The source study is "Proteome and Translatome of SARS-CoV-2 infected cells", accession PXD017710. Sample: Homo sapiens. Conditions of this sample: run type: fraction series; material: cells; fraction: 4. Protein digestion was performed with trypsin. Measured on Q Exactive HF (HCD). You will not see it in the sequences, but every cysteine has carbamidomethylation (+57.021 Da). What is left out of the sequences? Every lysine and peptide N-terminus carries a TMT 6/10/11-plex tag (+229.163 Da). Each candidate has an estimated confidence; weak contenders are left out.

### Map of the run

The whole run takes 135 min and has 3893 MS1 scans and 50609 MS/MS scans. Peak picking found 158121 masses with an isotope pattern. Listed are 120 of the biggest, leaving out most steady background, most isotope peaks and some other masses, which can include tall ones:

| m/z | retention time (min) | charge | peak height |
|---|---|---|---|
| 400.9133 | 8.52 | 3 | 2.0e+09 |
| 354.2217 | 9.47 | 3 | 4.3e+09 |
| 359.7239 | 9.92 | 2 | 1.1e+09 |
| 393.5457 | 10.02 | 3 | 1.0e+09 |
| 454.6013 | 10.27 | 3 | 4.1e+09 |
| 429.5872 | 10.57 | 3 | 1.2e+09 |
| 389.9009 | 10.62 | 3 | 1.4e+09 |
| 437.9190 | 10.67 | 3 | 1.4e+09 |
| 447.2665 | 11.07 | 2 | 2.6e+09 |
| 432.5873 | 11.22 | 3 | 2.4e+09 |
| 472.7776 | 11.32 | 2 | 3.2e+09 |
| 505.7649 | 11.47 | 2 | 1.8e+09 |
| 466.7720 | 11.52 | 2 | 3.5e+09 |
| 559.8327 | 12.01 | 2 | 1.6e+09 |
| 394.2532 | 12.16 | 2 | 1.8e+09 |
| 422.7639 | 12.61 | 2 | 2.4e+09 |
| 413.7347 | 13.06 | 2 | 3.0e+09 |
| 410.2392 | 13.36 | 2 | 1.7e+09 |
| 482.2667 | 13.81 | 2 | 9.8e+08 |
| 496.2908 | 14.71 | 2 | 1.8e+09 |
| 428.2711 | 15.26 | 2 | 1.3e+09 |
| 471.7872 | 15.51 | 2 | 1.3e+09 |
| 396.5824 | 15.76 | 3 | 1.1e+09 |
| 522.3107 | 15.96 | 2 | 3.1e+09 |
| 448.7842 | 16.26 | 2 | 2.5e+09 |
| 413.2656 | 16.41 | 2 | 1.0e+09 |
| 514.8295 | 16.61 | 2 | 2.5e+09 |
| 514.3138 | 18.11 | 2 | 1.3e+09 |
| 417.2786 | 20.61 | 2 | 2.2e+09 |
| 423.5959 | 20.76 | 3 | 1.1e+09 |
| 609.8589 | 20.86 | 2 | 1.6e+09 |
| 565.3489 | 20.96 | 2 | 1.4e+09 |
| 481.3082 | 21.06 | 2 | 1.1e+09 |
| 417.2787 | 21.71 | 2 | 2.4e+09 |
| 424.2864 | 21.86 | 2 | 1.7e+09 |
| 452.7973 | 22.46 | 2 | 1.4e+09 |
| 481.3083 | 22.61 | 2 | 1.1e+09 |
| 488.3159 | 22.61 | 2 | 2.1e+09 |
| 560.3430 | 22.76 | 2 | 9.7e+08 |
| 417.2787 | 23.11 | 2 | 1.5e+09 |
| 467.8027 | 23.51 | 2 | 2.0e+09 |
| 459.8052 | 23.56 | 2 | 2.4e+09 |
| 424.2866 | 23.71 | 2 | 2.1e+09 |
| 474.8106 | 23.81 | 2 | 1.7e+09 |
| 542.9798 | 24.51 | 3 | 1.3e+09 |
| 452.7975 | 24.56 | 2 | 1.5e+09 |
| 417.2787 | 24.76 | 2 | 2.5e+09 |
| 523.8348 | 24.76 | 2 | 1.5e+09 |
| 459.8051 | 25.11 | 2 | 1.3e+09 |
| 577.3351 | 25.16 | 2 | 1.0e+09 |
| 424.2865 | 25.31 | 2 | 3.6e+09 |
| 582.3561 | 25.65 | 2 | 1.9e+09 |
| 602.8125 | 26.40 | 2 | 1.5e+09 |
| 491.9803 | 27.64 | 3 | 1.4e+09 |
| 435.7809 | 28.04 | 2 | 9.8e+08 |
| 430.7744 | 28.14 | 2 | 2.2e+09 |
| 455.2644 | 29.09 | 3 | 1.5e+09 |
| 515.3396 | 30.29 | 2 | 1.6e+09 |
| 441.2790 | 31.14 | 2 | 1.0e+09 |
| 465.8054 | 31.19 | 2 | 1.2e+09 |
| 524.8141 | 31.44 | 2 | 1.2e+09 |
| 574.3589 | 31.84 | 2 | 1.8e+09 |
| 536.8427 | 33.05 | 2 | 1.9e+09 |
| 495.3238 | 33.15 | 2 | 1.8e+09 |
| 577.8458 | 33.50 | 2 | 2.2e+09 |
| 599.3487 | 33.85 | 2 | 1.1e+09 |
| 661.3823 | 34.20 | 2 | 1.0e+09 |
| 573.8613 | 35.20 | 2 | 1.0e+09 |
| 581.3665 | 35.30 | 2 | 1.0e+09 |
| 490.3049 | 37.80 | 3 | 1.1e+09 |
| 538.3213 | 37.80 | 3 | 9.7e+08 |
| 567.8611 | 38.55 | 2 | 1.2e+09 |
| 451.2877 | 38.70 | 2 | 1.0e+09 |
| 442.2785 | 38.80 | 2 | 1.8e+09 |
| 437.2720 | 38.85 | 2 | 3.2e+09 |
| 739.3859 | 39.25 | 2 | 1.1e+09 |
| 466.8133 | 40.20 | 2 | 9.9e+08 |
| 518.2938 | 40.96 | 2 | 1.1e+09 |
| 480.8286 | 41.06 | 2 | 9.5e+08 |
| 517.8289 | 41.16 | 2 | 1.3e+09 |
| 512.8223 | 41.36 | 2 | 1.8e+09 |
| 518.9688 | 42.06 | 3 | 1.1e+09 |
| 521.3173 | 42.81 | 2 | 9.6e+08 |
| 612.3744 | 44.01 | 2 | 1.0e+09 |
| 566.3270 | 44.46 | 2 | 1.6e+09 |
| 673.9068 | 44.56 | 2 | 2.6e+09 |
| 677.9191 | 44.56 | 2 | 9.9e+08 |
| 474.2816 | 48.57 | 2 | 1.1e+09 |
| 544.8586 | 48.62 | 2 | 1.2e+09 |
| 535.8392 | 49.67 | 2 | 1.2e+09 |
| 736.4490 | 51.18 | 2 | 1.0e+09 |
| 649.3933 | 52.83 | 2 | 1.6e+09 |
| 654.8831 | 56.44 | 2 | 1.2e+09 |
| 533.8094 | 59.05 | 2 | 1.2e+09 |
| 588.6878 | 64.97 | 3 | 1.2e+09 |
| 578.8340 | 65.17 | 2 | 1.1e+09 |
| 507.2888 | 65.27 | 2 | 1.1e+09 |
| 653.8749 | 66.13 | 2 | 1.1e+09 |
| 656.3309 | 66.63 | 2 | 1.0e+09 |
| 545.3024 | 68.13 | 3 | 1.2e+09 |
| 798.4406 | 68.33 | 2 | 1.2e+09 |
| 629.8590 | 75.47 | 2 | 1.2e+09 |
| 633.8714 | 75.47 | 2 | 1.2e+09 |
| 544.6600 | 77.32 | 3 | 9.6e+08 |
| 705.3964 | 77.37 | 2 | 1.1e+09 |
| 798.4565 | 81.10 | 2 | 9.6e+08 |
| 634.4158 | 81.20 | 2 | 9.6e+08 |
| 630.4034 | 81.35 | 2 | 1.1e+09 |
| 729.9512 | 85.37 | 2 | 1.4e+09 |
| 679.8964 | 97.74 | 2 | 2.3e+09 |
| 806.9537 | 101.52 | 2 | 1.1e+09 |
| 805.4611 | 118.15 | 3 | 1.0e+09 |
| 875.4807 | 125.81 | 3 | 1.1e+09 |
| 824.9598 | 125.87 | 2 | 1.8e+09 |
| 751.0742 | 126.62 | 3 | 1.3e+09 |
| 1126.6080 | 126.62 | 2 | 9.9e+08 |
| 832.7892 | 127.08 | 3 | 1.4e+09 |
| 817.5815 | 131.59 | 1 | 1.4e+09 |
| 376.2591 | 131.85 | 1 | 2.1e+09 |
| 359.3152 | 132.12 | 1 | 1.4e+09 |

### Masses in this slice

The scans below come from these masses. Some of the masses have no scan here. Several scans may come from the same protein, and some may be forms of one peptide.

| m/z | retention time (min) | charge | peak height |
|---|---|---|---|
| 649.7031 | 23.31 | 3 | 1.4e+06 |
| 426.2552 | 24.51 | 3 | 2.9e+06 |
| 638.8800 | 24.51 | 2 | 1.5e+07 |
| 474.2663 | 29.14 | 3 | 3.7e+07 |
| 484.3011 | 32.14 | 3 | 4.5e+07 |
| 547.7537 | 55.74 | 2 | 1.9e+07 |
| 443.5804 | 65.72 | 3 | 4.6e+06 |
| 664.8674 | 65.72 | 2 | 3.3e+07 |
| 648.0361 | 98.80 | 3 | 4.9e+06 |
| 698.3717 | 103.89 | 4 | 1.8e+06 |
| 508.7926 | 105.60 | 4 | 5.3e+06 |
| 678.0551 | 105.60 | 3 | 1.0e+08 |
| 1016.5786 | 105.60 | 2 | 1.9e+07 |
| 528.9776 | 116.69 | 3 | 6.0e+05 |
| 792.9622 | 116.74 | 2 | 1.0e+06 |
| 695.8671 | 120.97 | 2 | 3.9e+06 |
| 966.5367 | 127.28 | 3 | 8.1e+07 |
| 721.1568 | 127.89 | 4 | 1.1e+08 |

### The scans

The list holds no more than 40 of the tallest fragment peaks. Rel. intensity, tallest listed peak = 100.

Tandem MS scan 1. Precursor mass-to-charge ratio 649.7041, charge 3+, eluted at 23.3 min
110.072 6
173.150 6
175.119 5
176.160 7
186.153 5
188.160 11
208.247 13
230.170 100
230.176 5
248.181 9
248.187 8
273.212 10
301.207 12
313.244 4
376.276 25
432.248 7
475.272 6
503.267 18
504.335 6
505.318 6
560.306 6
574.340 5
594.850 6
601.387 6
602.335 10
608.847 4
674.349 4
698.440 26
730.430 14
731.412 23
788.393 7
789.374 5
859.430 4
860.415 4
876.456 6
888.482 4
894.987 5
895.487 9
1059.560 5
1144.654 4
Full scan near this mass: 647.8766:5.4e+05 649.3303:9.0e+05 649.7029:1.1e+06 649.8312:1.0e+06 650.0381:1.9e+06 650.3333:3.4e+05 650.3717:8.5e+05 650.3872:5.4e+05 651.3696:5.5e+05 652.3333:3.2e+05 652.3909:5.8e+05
Identified fragments: 376.276 (y1 +K), 505.318 (y2 +Q[Deamidated]), 731.412 (y4 +PE), 301.207 (b1 +A), 432.248 (b2 +M), 560.306 (b3 +Q), 674.349 (b4 +N), 788.393 (b5 +N), 859.430 (b6 +A), 608.847 (b7++ +K), 273.212 (a1), 230.170 (intact tag)
Plausible peptides: {"AMQNNAKPEQ[Deamidated]K": "90%"}
From: Proteasomal ubiquitin receptor ADRM1 (ADRM1, Q16186)

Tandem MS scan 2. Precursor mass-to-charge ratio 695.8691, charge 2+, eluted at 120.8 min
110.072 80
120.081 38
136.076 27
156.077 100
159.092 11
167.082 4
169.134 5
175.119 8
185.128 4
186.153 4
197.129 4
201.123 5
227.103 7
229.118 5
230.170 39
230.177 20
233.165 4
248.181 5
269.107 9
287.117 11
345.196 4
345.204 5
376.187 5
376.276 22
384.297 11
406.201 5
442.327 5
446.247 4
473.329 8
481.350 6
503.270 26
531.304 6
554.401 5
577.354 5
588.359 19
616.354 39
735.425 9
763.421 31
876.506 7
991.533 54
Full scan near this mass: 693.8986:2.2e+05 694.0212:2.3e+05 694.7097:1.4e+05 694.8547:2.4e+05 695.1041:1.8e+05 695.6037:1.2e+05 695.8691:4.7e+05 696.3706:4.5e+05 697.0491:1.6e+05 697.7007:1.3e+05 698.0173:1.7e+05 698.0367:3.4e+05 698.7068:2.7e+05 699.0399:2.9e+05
Identified fragments: 156.077 (y1 +H), 287.117 (y2 +M), 345.196 (b1 +D), 446.247 (b2 +T), 503.270 (b3 +G), 616.354 (b4 +I), 763.421 (b5 +F), 876.506 (b6 +L), 991.533 (b7 +D), 269.107 (y2-H2O), 588.359 (a4), 735.425 (a5), 201.123 (int(LD-CO)), 229.118 (int(LD)), 376.187 (int(FLD)), 110.072 (imm. H), 120.081 (imm. F), 230.170 (intact tag)
Plausible peptides: {"DTGIFLDLMH": "99%"}
From: X-ray repair cross-complementing protein 6 (XRCC6, P12956)

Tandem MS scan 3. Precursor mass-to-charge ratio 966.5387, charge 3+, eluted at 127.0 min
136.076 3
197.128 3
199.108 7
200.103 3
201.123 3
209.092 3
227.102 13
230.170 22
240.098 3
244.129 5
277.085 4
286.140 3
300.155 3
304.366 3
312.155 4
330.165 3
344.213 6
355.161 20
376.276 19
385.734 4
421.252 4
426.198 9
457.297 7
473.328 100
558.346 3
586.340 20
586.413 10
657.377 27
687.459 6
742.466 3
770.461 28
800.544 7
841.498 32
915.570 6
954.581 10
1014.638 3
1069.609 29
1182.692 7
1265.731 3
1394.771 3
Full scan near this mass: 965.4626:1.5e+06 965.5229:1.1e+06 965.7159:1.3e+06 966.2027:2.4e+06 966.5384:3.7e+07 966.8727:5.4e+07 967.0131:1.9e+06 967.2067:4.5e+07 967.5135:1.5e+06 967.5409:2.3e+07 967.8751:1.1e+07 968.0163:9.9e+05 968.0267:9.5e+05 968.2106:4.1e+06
Identified fragments: 376.276 (y1 +K), 473.328 (y2 +P), 586.413 (y3 +L), 687.459 (y4 +T), 800.544 (y5 +L), 915.570 (y6 +D), 1014.638 (y7 +V), 344.213 (b1 +N), 457.297 (b2 +L), 586.340 (b3 +E), 657.377 (b4 +A), 770.461 (b5 +L), 841.498 (b6 +A), 954.581 (b7 +L), 1069.609 (b8 +D), 1182.692 (b9 +L), 1265.731 (b10-CH4SO), 1394.771 (b11-CH4SO), 558.346 (a3), 742.466 (a5), 199.108 (int(EP-CO)), 200.103 (int(QA)), 209.092 (int(EP-H2O)), 227.102 (int(EP)), 277.085 (int(M[Oxidation]E)), 286.140 (int(AVD)), 300.155 (int(ALD)), 312.155 (int(DLT-H2O)), 330.165 (int(DLT)), 355.161 (int(PEQ)), 426.198 (int(PEQA)), 230.170 (intact tag)
Plausible peptides: {"NLEALALDLM[Oxidation]EPEQAVDLTLPK": "99%"}
From: X-ray repair cross-complementing protein 6 (XRCC6, P12956)

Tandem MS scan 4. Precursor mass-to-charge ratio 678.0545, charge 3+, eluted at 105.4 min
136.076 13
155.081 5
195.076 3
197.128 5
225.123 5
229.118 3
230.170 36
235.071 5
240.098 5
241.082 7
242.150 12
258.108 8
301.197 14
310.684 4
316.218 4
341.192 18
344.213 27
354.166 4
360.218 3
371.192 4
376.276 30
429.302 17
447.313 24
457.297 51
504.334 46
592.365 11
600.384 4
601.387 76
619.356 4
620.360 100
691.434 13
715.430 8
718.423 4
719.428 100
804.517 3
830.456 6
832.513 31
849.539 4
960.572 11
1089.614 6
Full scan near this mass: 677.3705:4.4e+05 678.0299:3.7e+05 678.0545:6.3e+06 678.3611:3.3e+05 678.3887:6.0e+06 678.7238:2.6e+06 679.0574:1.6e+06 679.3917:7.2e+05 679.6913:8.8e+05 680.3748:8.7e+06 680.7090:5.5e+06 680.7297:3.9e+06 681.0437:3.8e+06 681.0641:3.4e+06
Identified fragments: 376.276 (y1 +K), 447.313 (y2 +A), 504.334 (y3 +G), 601.387 (y4 +P), 301.197 (y4++), 715.430 (y5 +N), 830.456 (y6 +D), 344.213 (b1 +N), 457.297 (b2 +I), 620.360 (b3 +Y), 719.428 (b4 +V), 832.513 (b5 +L), 960.572 (b6 +Q), 1089.614 (b7 +E), 316.218 (a1), 429.302 (a2), 592.365 (a3), 691.434 (a4), 804.517 (a5), 155.081 (int(PG)), 229.118 (int(LD)), 240.098 (int(QE-H2O)), 242.150 (int(LQ)), 258.108 (int(QE)), 371.192 (int(LQE)), 136.076 (imm. Y), 230.170 (intact tag)
Plausible peptides: {"NIYVLQELDNPGAK": "99%"}
From: X-ray repair cross-complementing protein 6 (XRCC6, P12956)

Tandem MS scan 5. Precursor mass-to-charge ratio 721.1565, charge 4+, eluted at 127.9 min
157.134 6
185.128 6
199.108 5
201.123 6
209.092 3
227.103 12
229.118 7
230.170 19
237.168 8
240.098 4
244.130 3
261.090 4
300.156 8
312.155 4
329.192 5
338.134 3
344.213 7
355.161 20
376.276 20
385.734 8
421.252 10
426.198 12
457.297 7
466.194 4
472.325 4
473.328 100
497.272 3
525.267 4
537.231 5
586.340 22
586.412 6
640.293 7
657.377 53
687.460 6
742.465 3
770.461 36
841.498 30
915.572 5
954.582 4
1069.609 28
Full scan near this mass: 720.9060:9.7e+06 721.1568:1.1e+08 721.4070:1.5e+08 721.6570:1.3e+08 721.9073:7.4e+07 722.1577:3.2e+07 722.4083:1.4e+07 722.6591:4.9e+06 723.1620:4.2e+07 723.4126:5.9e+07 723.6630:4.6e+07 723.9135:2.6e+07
Compared with scan 3, the neutral mass is about 16.00 Da lighter. Recurring here: that scan's b6, b7, b8, y1, y2, y3, y4 and y6.
Identified fragments: 376.276 (y1 +K), 473.328 (y2 +P), 237.168 (y2++), 586.412 (y3 +L), 687.460 (y4 +T), 915.572 (y6 +DL), 344.213 (b1 +N), 457.297 (b2 +L), 586.340 (b3 +E), 657.377 (b4 +A), 770.461 (b5 +L), 841.498 (b6 +A), 954.582 (b7 +L), 1069.609 (b8 +D), 742.465 (a5), 157.134 (int(AL-CO)), 185.128 (int(AL)), 199.108 (int(EP-CO)), 201.123 (int(LD-CO)), 209.092 (int(EP-H2O)), 227.103 (int(EP)), 229.118 (int(LD)), 261.090 (int(ME)), 300.156 (int(ALD)), 355.161 (int(PEQ)), 426.198 (int(PEQA)), 525.267 (int(PEQAV)), 640.293 (int(PEQAVD)), 230.170 (intact tag)
Plausible peptides: {"NLEALALDLMEPEQAVDLTLPK": "99%"}
From: X-ray repair cross-complementing protein 6 (XRCC6, P12956)

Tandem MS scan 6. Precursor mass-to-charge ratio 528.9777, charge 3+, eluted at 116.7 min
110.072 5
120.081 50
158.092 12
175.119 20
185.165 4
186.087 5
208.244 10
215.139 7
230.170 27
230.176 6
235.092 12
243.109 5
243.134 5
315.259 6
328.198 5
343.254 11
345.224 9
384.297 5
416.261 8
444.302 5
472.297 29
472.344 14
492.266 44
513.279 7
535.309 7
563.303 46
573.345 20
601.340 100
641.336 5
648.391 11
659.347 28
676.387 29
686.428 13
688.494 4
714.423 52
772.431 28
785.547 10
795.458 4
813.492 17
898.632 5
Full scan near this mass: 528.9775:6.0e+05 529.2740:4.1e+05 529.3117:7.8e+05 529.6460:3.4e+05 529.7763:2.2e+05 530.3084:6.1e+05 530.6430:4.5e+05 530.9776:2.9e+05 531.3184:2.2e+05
Identified fragments: 175.119 (y1 +R), 345.224 (y3 +GL), 416.261 (y4 +A), 659.347 (y6 +EN), 772.431 (y7 +L), 343.254 (b1 +L), 472.297 (b2 +E), 601.340 (b3 +E), 714.423 (b4 +L), 813.492 (b5 +V), 158.092 (y1-NH3), 328.198 (y3-NH3), 513.279 (y5-NH3), 641.336 (y6-H2O), 315.259 (a1), 444.302 (a2), 573.345 (a3), 686.428 (a4), 186.087 (int(NA)), 215.139 (int(EL-CO)), 243.109 (int(NAG)), 243.134 (int(EL)), 230.170 (intact tag)
Plausible peptides: {"LEELVLENAGLR": "99%"}
From: F-actin-uncapping protein LRRC16A (CARMIL1, Q5VZK9)

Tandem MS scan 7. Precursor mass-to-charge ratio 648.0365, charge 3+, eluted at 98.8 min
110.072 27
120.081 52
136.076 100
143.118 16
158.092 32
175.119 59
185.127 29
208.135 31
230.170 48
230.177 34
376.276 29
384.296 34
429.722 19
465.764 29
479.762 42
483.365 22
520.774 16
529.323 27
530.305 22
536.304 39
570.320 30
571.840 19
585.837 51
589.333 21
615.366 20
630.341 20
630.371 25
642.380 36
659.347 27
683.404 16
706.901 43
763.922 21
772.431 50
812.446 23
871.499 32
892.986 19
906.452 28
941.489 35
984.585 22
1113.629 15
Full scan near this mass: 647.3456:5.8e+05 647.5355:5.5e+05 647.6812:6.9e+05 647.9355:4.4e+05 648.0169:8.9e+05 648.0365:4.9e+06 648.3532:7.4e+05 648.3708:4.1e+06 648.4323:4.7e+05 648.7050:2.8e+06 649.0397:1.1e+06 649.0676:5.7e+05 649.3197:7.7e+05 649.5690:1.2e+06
Against scan 6, this peptide measures about 357.18 Da heavier. The peaks in common include scan 6's y1, y6 and y7.
Identified fragments: 175.119 (y1 +R), 530.305 (y5), 659.347 (y6 +E), 772.431 (y7 +L), 871.499 (y8 +V), 984.585 (y9 +L), 1113.629 (y10 +E), 479.762 (b6++), 536.304 (b7++ +L), 585.837 (b8++ +V), 642.380 (b9++ +L), 706.901 (b10++ +E), 763.922 (b11++ +N), 158.092 (y1-NH3), 570.320 (b3-NH3), 683.404 (b4-NH3), 812.446 (b5-NH3), 941.489 (b6-NH3), 230.170 (intact tag)
Plausible peptides: {"SNRLEELVLENAGLR": "99%"}
From: F-actin-uncapping protein LRRC16A (CARMIL1, Q5VZK9)

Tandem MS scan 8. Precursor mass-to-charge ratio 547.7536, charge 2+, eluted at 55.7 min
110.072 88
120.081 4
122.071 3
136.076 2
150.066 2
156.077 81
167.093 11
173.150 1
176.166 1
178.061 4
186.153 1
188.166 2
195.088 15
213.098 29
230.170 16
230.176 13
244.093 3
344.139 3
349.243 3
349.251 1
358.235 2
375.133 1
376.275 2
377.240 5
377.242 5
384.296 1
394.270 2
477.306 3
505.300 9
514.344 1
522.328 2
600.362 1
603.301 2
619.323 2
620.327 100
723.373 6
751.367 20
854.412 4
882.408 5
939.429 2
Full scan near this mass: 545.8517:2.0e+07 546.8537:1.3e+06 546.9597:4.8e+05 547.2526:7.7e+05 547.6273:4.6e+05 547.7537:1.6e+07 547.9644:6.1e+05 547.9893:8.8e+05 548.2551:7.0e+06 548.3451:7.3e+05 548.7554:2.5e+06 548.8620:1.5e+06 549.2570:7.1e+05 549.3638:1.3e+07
Identified fragments: 156.077 (y1 +H), 213.098 (y2 +G), 344.139 (y3 +M), 377.240 (b1 +F), 505.300 (b2 +Q), 620.327 (b3 +D), 751.367 (b4 +M), 882.408 (b5 +M), 939.429 (b6 +G), 195.088 (y2-H2O), 603.301 (b3-NH3), 349.243 (a1), 477.306 (a2), 723.373 (a4), 854.412 (a5), 244.093 (int(QD)), 375.133 (int(QDM)), 110.072 (imm. H), 120.081 (imm. F), 230.170 (intact tag)
Plausible peptides: {"FQDMMGH": "99%"}
From: X-ray repair cross-complementing protein 6 (XRCC6, P12956)

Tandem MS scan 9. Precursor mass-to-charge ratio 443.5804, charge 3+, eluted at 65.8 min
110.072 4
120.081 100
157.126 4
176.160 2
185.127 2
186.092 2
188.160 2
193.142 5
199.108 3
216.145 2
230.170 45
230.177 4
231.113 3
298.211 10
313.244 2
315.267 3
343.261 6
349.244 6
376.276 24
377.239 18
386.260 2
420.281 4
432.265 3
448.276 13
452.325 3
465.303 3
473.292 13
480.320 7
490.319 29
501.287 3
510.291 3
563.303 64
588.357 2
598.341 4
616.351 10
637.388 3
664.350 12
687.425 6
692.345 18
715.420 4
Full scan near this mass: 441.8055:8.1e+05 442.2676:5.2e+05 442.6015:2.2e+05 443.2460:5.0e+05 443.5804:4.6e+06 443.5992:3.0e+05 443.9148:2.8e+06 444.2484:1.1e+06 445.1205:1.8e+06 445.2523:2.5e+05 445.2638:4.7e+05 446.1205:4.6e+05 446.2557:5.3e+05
Identified fragments: 376.276 (y1 +K), 490.319 (y2 +N), 637.388 (y3 +F), 377.239 (b1 +F), 448.276 (b2 +A), 563.303 (b3 +D), 692.345 (b4 +E), 473.292 (y2-NH3), 349.244 (a1), 420.281 (a2), 664.350 (a4), 120.081 (imm. F), 230.170 (intact tag)
Plausible peptides: {"FADEFNK": "99%"}
From: Serine hydrolase BPHL (BPHL, Q86WA6)

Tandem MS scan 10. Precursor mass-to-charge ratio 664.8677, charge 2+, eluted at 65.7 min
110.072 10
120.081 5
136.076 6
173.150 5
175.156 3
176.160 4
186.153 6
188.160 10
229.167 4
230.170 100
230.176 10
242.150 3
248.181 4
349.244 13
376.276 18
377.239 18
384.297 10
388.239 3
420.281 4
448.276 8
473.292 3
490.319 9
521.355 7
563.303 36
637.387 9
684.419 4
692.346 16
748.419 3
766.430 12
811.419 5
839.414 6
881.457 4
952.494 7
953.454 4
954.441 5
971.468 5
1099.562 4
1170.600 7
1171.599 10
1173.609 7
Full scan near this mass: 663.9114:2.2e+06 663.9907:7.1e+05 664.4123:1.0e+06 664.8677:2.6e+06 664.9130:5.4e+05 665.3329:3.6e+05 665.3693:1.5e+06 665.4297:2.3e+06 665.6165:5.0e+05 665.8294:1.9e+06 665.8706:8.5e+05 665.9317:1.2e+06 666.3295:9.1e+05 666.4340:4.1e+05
Same neutral mass as scan 9, at another charge and at about the same time. The peaks in common include that scan's b1, b2, b3, b4, y1, y2 and y3.
Identified fragments: 376.276 (y1 +K), 490.319 (y2 +N), 637.387 (y3 +F), 766.430 (y4 +E), 881.457 (y5 +D), 952.494 (y6 +A), 377.239 (b1 +F), 448.276 (b2 +A), 563.303 (b3 +D), 692.346 (b4 +E), 839.414 (b5 +F), 953.454 (b6 +N), 473.292 (y2-NH3), 748.419 (y4-H2O), 349.244 (a1), 420.281 (a2), 811.419 (a5), 120.081 (imm. F), 230.170 (intact tag)
Plausible peptides: {"FADEFNK": "99%"}
From: Serine hydrolase BPHL (BPHL, Q86WA6)

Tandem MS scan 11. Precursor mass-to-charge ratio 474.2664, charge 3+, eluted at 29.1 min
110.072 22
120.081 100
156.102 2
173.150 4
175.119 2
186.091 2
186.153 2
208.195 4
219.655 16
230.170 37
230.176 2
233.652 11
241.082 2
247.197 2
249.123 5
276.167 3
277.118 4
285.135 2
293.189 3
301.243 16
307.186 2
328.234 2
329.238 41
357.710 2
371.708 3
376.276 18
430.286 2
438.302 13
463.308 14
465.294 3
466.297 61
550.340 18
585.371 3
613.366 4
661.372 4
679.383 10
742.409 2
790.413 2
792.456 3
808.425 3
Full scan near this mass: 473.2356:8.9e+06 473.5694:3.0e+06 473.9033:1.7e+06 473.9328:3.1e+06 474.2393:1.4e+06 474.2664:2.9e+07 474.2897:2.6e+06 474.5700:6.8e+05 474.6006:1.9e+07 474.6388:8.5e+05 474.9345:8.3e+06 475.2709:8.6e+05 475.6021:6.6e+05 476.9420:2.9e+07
Identified fragments: 376.276 (y1 +K), 463.308 (y2 +S), 550.340 (y3 +S), 679.383 (y4 +E), 808.425 (y5 +E), 329.238 (b1 +V), 466.297 (b2 +H), 233.652 (b2++), 613.366 (b3 +F), 307.186 (b3++), 742.409 (b4 +E), 371.708 (b4++), 661.372 (y4-H2O), 790.413 (y5-H2O), 301.243 (a1), 438.302 (a2), 585.371 (a3), 249.123 (int(FE-CO)), 277.118 (int(FE)), 285.135 (int(HF)), 110.072 (imm. H), 120.081 (imm. F), 230.170 (intact tag)
Plausible peptides: {"VHFEESSK": "99%"}
From: X-ray repair cross-complementing protein 6 (XRCC6, P12956)

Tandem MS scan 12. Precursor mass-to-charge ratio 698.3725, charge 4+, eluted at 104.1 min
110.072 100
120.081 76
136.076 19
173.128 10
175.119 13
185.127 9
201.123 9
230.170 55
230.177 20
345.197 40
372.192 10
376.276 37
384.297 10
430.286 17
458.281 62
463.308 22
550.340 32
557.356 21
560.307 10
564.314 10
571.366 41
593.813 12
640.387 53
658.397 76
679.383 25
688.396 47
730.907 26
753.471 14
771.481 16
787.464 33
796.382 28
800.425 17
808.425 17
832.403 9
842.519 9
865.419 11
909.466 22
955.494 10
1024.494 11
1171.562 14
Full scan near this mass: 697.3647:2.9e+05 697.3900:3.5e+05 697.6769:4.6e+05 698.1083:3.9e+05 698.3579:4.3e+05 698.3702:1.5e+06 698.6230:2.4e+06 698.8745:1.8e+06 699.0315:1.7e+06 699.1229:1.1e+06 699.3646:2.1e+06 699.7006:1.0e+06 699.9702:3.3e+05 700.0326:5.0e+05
Against scan 11, this peptide measures about 1369.68 Da heavier. Recurring here: scan 11's y1, y2, y3, y4 and y5.
Identified fragments: 376.276 (y1 +K), 463.308 (y2 +S), 550.340 (y3 +S), 679.383 (y4 +E), 808.425 (y5 +E), 955.494 (y6 +F), 730.907 (y10++), 345.197 (b1 +D), 458.281 (b2 +I), 571.366 (b3 +I), 658.397 (b4 +S), 771.481 (b5 +I), 842.519 (b6 +A), 800.425 (b12++), 640.387 (b4-H2O), 753.471 (b5-H2O), 430.286 (a2), 173.128 (int(IS-CO)), 185.127 (int(IA)), 201.123 (int(IS)), 110.072 (imm. H), 120.081 (imm. F), 230.170 (intact tag)
Plausible peptides: {"DIISIAEDEDLRVHFEESSK": "99%"}
From: X-ray repair cross-complementing protein 6 (XRCC6, P12956)

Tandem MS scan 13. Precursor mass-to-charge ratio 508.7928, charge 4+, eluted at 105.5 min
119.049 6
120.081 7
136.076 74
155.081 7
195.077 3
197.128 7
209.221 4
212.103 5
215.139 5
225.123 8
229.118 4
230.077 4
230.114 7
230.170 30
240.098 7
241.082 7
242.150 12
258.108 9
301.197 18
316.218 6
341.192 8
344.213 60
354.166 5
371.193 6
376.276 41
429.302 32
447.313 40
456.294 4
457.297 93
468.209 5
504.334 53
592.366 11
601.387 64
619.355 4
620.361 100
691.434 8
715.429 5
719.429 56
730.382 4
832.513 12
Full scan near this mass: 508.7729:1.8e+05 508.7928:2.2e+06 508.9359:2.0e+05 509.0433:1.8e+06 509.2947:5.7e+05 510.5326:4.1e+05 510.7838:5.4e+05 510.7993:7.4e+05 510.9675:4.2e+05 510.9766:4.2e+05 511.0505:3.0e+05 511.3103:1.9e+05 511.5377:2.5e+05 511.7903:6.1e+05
The same neutral mass as scan 4, at another charge and at about the same time. Shared peaks include scan 4's b4, b5, y1, y2, y3, y4, y4++ and y5.
Identified fragments: 376.276 (y1 +K), 447.313 (y2 +A), 504.334 (y3 +G), 601.387 (y4 +P), 301.197 (y4++), 715.429 (y5 +N), 344.213 (b1 +N), 457.297 (b2 +I), 620.361 (b3 +Y), 719.429 (b4 +V), 832.513 (b5 +L), 316.218 (a1), 429.302 (a2), 592.366 (a3), 691.434 (a4), 155.081 (int(PG)), 212.103 (int(NP)), 229.118 (int(LD)), 230.077 (int(DN)), 230.114 (int(QE-CO)), 240.098 (int(QE-H2O)), 242.150 (int(LQ)), 258.108 (int(QE)), 371.193 (int(LQE)), 136.076 (imm. Y), 230.170 (intact tag)
Plausible peptides: {"NIYVLQELDNPGAK": "99%"}
From: X-ray repair cross-complementing protein 6 (XRCC6, P12956)

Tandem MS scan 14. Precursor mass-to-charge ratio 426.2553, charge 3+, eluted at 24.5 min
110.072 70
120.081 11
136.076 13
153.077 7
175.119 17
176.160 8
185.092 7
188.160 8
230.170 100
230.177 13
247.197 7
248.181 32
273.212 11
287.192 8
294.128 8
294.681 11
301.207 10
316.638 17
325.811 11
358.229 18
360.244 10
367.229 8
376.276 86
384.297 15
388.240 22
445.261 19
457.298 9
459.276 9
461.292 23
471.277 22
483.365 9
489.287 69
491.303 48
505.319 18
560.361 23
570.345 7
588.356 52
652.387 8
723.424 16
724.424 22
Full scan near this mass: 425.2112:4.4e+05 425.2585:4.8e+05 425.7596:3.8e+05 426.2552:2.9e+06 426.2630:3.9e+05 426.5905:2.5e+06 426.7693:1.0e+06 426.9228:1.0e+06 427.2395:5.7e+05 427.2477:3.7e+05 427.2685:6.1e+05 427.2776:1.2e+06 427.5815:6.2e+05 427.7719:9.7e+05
Identified fragments: 376.276 (y1 +K), 491.303 (y2 +D), 294.681 (y3++ +P), 445.261 (y6++ +TVT), 287.192 (b1 +G), 388.240 (b2 +T), 489.287 (b3 +T), 588.356 (b4 +V), 471.277 (b3-H2O), 570.345 (b4-H2O), 360.244 (a2), 461.292 (a3), 560.361 (a4), 230.170 (intact tag)
Plausible peptides: {"GTTVTPDK": "99%"}
From: Proteasomal ubiquitin receptor ADRM1 (ADRM1, Q16186)

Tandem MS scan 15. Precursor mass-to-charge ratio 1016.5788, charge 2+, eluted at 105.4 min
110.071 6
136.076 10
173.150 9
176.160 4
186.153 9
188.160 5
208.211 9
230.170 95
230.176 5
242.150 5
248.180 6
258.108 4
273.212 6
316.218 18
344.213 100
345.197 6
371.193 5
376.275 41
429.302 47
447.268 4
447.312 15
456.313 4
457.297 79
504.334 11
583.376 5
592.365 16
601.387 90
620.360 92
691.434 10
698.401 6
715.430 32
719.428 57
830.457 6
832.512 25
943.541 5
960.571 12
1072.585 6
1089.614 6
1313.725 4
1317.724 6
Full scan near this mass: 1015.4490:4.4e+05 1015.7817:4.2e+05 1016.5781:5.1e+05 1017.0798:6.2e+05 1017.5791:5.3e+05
Same neutral mass as scan 13, at another charge and at about the same time. Shared peaks include scan 13's b3, b4, b5, y1, y2, y3, y4 and y5.
Identified fragments: 376.275 (y1 +K), 447.312 (y2 +A), 504.334 (y3 +G), 601.387 (y4 +P), 715.430 (y5 +N), 830.457 (y6 +D), 943.541 (y7 +L), 1072.585 (y8 +E), 1313.725 (y10 +LQ), 344.213 (b1 +N), 457.297 (b2 +I), 620.360 (b3 +Y), 719.428 (b4 +V), 832.512 (b5 +L), 960.571 (b6 +Q), 1089.614 (b7 +E), 1317.724 (b9 +LD), 583.376 (y4-H2O), 698.401 (y5-NH3), 316.218 (a1), 429.302 (a2), 592.365 (a3), 691.434 (a4), 242.150 (int(LQ)), 258.108 (int(QE)), 371.193 (int(LQE)), 136.076 (imm. Y), 230.170 (intact tag)
Plausible peptides: {"NIYVLQELDNPGAK": "99%"}
From: X-ray repair cross-complementing protein 6 (XRCC6, P12956)

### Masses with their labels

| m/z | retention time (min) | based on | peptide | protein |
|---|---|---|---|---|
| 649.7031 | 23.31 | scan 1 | AMQNNAKPEQ[Deamidated]K | ADRM1 |
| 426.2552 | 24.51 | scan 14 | GTTVTPDK | ADRM1 |
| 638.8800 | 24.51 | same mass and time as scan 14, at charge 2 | GTTVTPDK | ADRM1 |
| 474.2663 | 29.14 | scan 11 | VHFEESSK | XRCC6 |
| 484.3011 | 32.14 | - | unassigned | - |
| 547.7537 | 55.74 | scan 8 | FQDMMGH | XRCC6 |
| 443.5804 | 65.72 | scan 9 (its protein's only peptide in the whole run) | FADEFNK | BPHL (rests on one peptide) |
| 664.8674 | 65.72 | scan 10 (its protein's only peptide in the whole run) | FADEFNK | BPHL (rests on one peptide) |
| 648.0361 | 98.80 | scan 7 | SNRLEELVLENAGLR | CARMIL1 |
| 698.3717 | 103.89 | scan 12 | DIISIAEDEDLRVHFEESSK | XRCC6 |
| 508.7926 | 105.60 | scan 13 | NIYVLQELDNPGAK | XRCC6 |
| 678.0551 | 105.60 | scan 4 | NIYVLQELDNPGAK | XRCC6 |
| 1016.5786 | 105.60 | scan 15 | NIYVLQELDNPGAK | XRCC6 |
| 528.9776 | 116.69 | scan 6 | LEELVLENAGLR | CARMIL1 |
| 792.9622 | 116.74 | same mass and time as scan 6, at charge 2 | LEELVLENAGLR | CARMIL1 |
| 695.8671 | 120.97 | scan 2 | DTGIFLDLMH | XRCC6 |
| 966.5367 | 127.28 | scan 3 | NLEALALDLM[Oxidation]EPEQAVDLTLPK | XRCC6 |
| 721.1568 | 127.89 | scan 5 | NLEALALDLMEPEQAVDLTLPK | XRCC6 |

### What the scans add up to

- Scans 1 and 14: 2 peptides of Proteasomal ubiquitin receptor ADRM1 (ADRM1, Q16186). These scans cover residues 35-42 and 380-390 of its 407 residues.
- Scans 2, 3, 4, 5, 8, 11, 12, 13 and 15: 6 peptides of X-ray repair cross-complementing protein 6 (XRCC6, P12956). These scans cover residues 101-114, 131-137, 195-204, 219-238 and 489-510 of its 609 residues.
- Scans 6 and 7: 2 peptides of F-actin-uncapping protein LRRC16A (CARMIL1, Q5VZK9). These scans cover residues 245-259 of its 1371 residues.